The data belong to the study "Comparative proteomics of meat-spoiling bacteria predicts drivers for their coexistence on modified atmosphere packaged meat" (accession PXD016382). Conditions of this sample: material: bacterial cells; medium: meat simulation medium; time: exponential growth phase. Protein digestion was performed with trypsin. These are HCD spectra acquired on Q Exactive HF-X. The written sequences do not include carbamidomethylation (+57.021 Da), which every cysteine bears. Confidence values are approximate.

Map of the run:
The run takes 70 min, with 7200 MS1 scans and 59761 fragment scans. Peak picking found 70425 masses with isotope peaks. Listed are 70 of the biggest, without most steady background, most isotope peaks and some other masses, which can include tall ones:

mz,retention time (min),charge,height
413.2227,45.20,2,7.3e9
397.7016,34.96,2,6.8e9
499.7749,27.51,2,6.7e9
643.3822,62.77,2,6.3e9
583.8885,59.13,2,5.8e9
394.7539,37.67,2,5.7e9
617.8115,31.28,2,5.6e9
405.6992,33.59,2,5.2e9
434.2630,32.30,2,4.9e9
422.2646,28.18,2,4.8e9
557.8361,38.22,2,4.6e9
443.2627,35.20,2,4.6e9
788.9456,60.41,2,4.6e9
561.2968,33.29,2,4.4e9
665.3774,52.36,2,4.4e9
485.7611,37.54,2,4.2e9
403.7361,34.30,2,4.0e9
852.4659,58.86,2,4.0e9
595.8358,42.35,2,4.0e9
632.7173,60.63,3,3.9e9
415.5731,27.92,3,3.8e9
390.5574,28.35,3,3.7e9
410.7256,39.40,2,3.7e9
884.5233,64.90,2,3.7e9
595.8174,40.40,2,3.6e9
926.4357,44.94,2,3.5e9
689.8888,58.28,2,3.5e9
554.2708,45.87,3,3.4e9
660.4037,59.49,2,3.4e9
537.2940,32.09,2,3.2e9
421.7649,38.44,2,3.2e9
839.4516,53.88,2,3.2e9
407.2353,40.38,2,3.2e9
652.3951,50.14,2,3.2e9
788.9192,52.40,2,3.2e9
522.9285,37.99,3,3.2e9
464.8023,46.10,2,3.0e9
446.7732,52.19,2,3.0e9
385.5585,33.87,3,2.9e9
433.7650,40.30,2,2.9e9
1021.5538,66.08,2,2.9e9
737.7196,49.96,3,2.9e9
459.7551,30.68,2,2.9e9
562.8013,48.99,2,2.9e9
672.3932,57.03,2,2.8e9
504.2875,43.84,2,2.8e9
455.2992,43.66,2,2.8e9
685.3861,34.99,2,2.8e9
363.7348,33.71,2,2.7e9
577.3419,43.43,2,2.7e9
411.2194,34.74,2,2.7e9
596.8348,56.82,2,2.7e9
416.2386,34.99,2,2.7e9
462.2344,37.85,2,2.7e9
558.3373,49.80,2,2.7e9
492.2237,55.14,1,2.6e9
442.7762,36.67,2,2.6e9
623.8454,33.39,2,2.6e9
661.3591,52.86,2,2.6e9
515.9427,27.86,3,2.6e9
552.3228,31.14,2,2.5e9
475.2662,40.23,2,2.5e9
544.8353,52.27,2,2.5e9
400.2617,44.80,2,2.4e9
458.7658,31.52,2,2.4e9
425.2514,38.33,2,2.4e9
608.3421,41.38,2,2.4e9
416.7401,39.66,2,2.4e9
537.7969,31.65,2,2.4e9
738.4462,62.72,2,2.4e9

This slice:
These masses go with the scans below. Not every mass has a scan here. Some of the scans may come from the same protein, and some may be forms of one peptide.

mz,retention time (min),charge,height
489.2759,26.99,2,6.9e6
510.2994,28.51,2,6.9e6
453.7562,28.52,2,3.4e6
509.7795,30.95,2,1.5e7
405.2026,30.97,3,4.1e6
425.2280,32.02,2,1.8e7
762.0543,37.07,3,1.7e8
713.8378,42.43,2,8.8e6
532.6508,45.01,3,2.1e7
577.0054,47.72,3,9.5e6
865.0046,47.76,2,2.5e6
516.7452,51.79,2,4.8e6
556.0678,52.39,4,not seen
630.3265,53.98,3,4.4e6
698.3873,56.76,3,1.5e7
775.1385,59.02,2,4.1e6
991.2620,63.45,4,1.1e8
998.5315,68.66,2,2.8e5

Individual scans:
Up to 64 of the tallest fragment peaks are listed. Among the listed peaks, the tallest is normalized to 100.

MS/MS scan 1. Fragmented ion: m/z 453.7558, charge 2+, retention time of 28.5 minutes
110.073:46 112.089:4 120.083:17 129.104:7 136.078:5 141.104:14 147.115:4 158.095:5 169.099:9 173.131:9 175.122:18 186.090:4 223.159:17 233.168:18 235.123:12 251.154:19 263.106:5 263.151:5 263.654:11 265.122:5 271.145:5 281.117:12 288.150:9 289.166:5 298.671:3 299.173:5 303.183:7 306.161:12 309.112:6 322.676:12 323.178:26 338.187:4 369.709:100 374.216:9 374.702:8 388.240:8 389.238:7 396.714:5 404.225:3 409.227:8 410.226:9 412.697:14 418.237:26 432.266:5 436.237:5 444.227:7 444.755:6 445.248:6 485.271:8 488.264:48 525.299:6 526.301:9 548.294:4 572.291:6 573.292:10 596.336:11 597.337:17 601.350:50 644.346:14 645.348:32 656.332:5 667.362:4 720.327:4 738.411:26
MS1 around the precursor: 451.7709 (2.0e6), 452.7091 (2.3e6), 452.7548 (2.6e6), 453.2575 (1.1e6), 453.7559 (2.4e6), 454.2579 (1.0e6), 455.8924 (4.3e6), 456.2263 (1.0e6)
First choice: APHLNAAGR [confident, 99%]
Peak identities: H immonium at 110.07, R-NH3 immonium at 112.09, a2 at 141.10, y1-NH3 at 158.10, b2 at 169.10, y1 at 175.12, internal NA at 186.09, internal HL-CO at 223.16, internal PH at 235.12, internal HL at 251.15, b3-H2O at 288.15, internal LNA at 299.17, y3 at 303.18, b3 at 306.16, b7 2+ at 338.19, y7 2+ at 369.71, y4 at 374.22, y8 2+ at 418.24, internal HLNA at 436.24, y5 at 488.26, y6 at 601.35, y7 at 738.41

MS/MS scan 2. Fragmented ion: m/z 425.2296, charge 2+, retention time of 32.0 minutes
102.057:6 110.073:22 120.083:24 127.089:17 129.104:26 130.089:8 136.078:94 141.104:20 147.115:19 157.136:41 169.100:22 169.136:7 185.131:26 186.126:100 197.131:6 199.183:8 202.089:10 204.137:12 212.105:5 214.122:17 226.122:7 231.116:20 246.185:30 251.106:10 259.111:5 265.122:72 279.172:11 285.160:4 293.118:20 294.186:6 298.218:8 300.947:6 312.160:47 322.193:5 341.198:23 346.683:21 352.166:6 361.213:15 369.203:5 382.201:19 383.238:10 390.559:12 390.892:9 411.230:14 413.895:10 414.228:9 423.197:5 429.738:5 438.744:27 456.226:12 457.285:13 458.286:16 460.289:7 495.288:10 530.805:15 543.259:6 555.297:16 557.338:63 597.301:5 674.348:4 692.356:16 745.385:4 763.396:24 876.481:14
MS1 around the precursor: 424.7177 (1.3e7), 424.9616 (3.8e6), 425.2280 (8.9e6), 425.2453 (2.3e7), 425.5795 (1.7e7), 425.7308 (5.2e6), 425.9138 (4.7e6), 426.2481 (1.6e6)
First choice: YEPVDVK [fairly confident, 95%]
Peak identities: E immonium at 102.06, y1-H2O at 129.10, y1-NH3 at 130.09, Y immonium at 136.08, y1 at 147.12, y2 at 246.19, a2 at 265.12, y5 2+ at 279.17, b2 at 293.12, internal PVD at 312.16, y3 at 361.21, internal PVDV at 411.23, y5 at 557.34
Likely interfering peptide: NVAIIAHVDHGK/3 at m/z 425.24, with y2 at 204.14, b2 at 214.12, b3 at 285.16, y3 at 341.20, y4 at 456.23, y5 at 555.30, y6 at 692.36, y7 at 763.40, y8 at 876.48

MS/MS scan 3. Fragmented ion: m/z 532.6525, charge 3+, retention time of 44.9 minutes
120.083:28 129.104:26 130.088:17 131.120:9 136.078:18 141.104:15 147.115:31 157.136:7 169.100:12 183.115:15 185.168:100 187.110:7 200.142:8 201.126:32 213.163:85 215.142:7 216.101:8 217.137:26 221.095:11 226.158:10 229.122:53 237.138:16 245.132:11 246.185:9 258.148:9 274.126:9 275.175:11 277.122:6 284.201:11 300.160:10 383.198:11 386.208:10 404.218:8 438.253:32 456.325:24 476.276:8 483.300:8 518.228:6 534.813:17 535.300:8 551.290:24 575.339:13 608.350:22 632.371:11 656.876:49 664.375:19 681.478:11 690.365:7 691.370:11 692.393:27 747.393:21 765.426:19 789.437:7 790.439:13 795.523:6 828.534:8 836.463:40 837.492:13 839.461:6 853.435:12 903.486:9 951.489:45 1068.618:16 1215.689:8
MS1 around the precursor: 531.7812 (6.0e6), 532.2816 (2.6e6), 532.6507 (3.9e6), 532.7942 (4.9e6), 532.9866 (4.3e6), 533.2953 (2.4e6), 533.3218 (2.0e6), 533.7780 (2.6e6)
First choice: VLAPFGTDNPKPLVK [confident, 99%]
Peak identities: F immonium at 120.08, y1-H2O at 129.10, y1-NH3 at 130.09, y1 at 147.12, a2 at 185.17, b2 at 213.16, y2 at 246.19, b3 at 284.20, y12 3+ at 438.25, y4 at 456.33, y10 2+ at 534.81, y11 2+ at 608.35, y12 2+ at 656.88, y6 at 681.48, y13 2+ at 692.39, y7 at 795.52, y10 at 1068.62, y11 at 1215.69
Likely interfering peptide: IDATLFEQK/2 at m/z 532.79, with b2 at 229.12, y2 at 275.18, b3 at 300.16, y3 at 404.22, y4 at 551.29, y5 at 664.38, y6 at 765.43, y7 at 836.46, y8 at 951.49

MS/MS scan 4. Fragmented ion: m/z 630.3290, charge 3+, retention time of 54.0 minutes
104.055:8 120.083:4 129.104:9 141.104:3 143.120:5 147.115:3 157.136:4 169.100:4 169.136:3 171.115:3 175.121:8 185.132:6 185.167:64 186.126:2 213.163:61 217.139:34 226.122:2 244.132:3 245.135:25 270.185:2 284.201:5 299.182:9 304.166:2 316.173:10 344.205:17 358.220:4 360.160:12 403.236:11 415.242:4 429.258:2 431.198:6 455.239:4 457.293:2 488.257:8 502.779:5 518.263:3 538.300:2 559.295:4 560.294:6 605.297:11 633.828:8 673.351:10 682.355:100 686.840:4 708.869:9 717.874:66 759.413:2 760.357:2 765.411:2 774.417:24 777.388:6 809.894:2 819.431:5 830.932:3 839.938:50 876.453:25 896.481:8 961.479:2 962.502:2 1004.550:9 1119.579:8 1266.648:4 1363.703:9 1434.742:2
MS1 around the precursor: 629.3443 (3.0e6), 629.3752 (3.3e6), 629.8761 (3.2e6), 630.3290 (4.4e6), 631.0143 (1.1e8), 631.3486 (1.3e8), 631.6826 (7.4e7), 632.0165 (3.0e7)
First choice: GLVVM(+15.99)PSREEFGEFFK selected as M+1 [doubtful, 35%]
Peak identities: M immonium at 104.06, F immonium at 120.08, y1-H2O at 129.10, a2 at 143.12, y1 at 147.12, b2 at 171.12, b3 at 270.19, y11 2+ at 686.84, y12 2+ at 760.36, y13 2+ at 809.89

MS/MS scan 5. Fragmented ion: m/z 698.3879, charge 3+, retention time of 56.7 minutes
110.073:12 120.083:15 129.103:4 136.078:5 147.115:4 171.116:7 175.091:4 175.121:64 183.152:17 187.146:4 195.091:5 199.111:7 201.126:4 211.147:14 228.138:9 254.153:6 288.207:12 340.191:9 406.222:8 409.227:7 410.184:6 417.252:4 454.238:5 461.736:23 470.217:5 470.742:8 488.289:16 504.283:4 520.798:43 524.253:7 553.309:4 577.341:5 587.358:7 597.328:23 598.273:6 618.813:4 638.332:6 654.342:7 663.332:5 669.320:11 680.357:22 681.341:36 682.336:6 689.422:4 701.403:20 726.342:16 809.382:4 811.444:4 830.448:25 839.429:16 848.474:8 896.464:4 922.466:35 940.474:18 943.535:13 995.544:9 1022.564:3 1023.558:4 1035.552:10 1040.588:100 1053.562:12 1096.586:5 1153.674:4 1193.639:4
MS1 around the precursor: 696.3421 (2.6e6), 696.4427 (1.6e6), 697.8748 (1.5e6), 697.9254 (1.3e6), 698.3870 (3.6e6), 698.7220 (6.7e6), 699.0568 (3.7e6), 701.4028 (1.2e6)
First choice: FGGHAGAAGLTLPLENVAELR [confident, 99%]
Peak identities: H immonium at 110.07, F immonium at 120.08, internal GL at 171.12, y1 at 175.12, internal LP-CO at 183.15, internal GH at 195.09, internal LP at 211.15, y2 at 288.21, internal PLE at 340.19, y3 at 417.25, internal PLEN at 454.24, b11-H2O 2+ at 461.74, b5 at 470.22, b11 2+ at 470.74, y4 at 488.29, y9 2+ at 520.80, internal PLENV at 553.31, y10 2+ at 577.34, y5 at 587.36, b8 at 669.32, y6 at 701.40, b9 at 726.34, y7 at 830.45, b10 at 839.43, b11-H2O at 922.47, b11 at 940.47, y8 at 943.54, y9-NH3 at 1023.56, b12-H2O at 1035.55, y9 at 1040.59, b12 at 1053.56, y10 at 1153.67

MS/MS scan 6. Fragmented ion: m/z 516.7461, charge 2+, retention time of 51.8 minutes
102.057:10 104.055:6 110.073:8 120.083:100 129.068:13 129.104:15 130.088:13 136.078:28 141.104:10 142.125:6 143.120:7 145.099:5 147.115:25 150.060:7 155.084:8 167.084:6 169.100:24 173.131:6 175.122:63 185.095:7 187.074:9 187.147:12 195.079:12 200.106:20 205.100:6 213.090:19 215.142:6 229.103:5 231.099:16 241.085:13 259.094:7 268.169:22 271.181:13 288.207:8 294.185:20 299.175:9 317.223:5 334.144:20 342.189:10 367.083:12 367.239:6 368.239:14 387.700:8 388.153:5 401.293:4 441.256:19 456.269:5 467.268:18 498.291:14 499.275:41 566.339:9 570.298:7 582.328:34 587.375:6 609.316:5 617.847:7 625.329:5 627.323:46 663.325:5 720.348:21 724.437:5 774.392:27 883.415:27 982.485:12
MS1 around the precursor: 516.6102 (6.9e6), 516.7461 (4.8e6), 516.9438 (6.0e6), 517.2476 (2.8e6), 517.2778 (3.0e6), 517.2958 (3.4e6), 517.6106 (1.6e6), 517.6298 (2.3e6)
First choice: EEFGEFFK [confident, 99%]
Peak identities: a1 at 102.06, F immonium at 120.08, y1-H2O at 129.10, y1-NH3 at 130.09, y1 at 147.12, a2 at 231.10, b2-H2O at 241.09, b2 at 259.09, y2 at 294.19, internal EFG at 334.14, y6 2+ at 387.70, b3-H2O at 388.15, y3 at 441.26, y4 at 570.30, y5-H2O at 609.32, y5 at 627.32, y6 at 774.39

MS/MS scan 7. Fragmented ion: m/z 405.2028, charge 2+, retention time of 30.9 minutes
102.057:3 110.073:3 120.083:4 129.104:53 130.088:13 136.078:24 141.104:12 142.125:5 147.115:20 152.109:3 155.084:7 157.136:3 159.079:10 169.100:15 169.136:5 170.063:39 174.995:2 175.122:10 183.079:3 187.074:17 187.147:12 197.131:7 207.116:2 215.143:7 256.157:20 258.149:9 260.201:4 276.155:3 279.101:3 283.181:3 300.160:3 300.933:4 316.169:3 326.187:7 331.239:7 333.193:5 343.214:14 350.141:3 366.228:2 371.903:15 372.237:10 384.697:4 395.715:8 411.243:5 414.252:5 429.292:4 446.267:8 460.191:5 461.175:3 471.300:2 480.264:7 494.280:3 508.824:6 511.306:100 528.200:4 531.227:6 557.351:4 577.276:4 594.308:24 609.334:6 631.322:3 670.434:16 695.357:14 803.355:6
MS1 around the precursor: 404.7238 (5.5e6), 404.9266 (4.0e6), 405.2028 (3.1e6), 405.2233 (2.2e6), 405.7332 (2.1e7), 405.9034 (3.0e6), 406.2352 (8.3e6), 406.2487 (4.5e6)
First choice: TNNAYAR [doubtful, 30%]
Peak identities: Y immonium at 136.08, y1 at 175.12, y4 at 480.26, y5-NH3 at 577.28, y5 at 594.31

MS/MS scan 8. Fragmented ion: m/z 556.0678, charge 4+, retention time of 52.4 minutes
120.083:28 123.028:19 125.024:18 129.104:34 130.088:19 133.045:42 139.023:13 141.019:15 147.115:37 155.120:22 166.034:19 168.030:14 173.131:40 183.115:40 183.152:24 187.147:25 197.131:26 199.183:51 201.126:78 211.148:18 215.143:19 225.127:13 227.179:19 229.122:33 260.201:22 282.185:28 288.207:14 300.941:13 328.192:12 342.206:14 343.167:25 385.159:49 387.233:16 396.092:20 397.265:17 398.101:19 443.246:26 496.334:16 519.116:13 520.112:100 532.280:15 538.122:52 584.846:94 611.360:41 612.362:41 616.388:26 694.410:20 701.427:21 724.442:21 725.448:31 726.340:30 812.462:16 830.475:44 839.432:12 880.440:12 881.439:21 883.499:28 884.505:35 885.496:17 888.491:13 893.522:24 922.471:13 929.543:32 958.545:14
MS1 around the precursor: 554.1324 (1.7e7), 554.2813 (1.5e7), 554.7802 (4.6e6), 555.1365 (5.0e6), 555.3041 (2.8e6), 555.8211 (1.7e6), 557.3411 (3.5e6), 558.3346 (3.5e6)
Compared with scan 5, this peptide measures about 128.10 Da heavier. Recurring here: scan 5's b9 and b10. Shifted by that mass, divided by the ion's charge: scan 5's y4 to 616.39 (y5 here), y7 to 958.55 (y8 here), y9 2+ to 584.85 (y10 2+ here).
First choice: FGGHAGAAGLTLPLENVAELRK [fairly confident, 90%]
Peak identities: F immonium at 120.08, y1-H2O at 129.10, y1-NH3 at 130.09, y1 at 147.12, y10 2+ at 584.85, y5 at 616.39, b9 at 726.34, b10 at 839.43, b11-H2O at 922.47, y8 at 958.55

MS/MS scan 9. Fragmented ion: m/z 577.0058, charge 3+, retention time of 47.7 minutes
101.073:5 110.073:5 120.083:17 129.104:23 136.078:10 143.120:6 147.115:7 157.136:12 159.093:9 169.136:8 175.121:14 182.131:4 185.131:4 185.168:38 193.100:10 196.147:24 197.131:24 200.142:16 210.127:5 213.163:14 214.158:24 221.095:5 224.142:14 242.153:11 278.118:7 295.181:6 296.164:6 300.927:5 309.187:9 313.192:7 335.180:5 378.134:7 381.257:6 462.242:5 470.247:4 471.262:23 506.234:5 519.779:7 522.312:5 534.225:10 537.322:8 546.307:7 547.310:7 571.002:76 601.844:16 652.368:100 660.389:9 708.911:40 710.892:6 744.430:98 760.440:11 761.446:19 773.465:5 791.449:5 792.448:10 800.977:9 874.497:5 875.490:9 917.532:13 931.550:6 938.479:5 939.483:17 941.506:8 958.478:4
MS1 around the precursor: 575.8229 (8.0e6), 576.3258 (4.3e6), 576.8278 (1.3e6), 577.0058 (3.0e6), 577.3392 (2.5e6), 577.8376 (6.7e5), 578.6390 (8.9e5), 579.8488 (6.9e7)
First choice: QLAITERPGLQALYR [confident, 99%]
Peak identities: a1 at 101.07, Y immonium at 136.08, internal LA-CO at 157.14, y1 at 175.12, internal LA at 185.13, a2 at 214.16, b2-H2O at 224.14, b2 at 242.15, b3-H2O at 295.18, b3-NH3 at 296.16, b3 at 313.19, y4 at 522.31, y9 2+ at 537.32, precursor-H2O 3+ at 571.00, y10 2+ at 601.84, y11 2+ at 652.37, y12 2+ at 708.91, y13 2+ at 744.43, y14 2+ at 800.98, y8 at 917.53

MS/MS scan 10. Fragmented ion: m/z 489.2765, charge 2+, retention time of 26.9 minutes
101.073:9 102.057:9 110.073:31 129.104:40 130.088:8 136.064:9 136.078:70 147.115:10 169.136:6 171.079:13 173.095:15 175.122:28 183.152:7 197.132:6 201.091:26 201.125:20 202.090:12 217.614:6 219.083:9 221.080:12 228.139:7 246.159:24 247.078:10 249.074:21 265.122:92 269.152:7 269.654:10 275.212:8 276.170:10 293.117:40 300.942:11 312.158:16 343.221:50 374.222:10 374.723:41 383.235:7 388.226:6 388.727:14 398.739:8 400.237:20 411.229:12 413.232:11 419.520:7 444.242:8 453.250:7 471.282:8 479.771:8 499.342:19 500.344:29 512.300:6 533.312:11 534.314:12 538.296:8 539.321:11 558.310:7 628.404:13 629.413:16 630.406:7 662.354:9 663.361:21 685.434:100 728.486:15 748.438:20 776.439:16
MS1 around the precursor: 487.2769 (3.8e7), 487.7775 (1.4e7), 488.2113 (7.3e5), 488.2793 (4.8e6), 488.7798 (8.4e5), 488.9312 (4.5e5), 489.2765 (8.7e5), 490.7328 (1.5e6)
First choice: no confident match

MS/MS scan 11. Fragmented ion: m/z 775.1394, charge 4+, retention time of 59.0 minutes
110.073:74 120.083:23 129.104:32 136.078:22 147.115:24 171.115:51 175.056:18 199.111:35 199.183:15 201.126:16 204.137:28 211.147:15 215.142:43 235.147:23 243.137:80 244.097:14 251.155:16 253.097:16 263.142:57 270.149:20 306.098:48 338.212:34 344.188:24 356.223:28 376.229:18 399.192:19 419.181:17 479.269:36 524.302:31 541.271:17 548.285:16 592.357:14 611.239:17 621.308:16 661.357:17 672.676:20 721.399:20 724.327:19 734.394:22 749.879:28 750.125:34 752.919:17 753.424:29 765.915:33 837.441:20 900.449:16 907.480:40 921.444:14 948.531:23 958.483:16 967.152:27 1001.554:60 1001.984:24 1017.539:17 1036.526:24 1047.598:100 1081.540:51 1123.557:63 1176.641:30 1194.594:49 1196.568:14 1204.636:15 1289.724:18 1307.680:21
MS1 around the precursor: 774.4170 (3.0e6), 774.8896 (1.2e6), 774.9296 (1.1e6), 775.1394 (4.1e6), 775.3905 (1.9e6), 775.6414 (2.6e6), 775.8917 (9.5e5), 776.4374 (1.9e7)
First choice: TPAEVEAFIHPTEEVIHDPFLLSDM(+15.99)DK selected as M+1 [fairly confident, 90%]
Peak identities: H immonium at 110.07, F immonium at 120.08, y1-H2O at 129.10, y1 at 147.12, a2 at 171.12, b2 at 199.11, b3 at 270.15, b4 at 399.19, internal EVIH at 479.27, y9 2+ at 541.27, b10 2+ at 548.29, y5 at 611.24, b18 3+ at 672.68, y6 at 724.33, y9-CH4SO at 1017.54, y9 at 1081.54, y10 at 1196.57

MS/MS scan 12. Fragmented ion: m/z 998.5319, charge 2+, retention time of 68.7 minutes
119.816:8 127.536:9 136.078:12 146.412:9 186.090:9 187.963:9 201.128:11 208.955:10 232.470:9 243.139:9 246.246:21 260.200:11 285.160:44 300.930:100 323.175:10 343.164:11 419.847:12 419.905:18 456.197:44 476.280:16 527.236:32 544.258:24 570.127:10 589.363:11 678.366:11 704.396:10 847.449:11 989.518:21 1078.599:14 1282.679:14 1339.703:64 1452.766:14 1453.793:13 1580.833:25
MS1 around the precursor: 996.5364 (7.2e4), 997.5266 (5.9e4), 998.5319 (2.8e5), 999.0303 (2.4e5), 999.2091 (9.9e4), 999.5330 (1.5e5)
First choice: QGVMGAIGGFGGLFDLSELK [confident, 99%]
Peak identities: b2 at 186.09, internal LS at 201.13, internal EL at 243.14, y2 at 260.20, b3 at 285.16, b5-NH3 at 456.20, y4 at 476.28, b6-NH3 at 527.24, b6 at 544.26, y5 at 589.36, y6 at 704.40, y17-H2O 2+ at 847.45, precursor-H2O 2+ at 989.52, y10 at 1078.60, y12 at 1282.68, y13 at 1339.70, y14 at 1452.77, y16 at 1580.83

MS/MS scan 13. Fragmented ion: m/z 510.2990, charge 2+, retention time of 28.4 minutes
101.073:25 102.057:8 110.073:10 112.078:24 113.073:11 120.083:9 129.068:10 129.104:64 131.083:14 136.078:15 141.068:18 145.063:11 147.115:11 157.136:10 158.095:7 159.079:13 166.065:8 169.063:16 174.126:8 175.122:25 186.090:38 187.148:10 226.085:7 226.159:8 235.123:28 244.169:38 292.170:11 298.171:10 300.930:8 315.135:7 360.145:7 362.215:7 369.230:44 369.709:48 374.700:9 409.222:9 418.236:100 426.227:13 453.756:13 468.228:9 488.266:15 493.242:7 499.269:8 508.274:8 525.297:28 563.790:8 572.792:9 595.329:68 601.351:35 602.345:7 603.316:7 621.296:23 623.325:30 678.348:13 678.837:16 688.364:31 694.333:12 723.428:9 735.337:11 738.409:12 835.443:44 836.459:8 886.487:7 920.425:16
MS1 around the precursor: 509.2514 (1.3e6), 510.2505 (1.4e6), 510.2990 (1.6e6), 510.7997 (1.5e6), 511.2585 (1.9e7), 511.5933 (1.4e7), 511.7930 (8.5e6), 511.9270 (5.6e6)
Against scan 1, this peptide measures about 113.09 Da heavier. The two peak together, so the shorter may have broken off the longer in the ion source. Shared peaks include scan 1's y1, y5, y6, y7, y7 2+ and y8 2+.
First choice: IAPHLNAAGR [confident, 99%]
Peak identities: H immonium at 110.07, a2 at 157.14, y1-NH3 at 158.10, y1 at 175.12, y7 2+ at 369.71, y8 2+ at 418.24, y9 2+ at 453.76, y5 at 488.27, y6 at 601.35, y7 at 738.41
Likely interfering peptide: GTQTEEYKPEPPR/3 at m/z 511.26, with b2 at 159.08, y3 at 369.23, y5 at 595.33, y6 at 723.43, y7 at 886.49

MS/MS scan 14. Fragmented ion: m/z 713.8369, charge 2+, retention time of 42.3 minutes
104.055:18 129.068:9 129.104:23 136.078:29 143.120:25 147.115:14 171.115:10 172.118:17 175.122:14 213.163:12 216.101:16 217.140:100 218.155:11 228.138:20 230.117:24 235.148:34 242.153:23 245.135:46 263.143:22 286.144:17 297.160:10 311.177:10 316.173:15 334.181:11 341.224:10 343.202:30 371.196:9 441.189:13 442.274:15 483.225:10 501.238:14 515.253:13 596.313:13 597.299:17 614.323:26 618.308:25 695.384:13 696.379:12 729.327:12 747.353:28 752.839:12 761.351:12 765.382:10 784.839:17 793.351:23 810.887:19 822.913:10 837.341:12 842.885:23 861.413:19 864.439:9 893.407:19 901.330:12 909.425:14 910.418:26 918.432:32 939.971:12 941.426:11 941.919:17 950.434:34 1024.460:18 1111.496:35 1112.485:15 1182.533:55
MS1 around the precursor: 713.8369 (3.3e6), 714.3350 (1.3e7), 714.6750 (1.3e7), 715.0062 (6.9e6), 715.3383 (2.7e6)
First choice: MLASNYEWQER [confident, 99%]
Peak identities: M immonium at 104.06, Y immonium at 136.08, y1 at 175.12, a2 at 217.14, b2 at 245.14, b3 at 316.17, y4 at 618.31, y5 at 747.35, y6 at 910.42, y7 at 1024.46, y8 at 1111.50, y9 at 1182.53

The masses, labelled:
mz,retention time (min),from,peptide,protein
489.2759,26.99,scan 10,unlabelled,-
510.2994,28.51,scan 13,IAPHLNAAGR,recJ
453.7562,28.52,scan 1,APHLNAAGR,recJ
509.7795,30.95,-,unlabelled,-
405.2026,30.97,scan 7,TNNAYAR (only a guess),"purM, if the peptide is right"
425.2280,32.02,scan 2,YEPVDVK,recJ
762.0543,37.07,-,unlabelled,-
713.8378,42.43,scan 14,MLASNYEWQER,a variant or close relative of recJ
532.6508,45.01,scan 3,VLAPFGTDNPKPLVK,recJ
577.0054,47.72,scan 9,QLAITERPGLQALYR,recJ
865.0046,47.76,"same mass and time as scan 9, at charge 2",QLAITERPGLQALYR,recJ
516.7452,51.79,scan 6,EEFGEFFK,recJ
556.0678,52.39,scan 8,FGGHAGAAGLTLPLENVAELRK,recJ
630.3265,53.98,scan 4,GLVVM(+15.99)PSREEFGEFFK selected as M+1 (only a guess),"recJ, if the peptide is right"
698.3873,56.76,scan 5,FGGHAGAAGLTLPLENVAELR,recJ
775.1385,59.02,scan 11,TPAEVEAFIHPTEEVIHDPFLLSDM(+15.99)DK selected as M+1,recJ
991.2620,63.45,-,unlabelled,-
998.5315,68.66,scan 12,QGVMGAIGGFGGLFDLSELK,purM

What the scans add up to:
- Scans 1, 2, 3, 5, 6, 8, 9, 11, 13 and 14: 10 peptides of Single-stranded-DNA-specific exonuclease RecJ (recJ, A0A291KE20) or of its close relatives. Scan 4 may belong here too.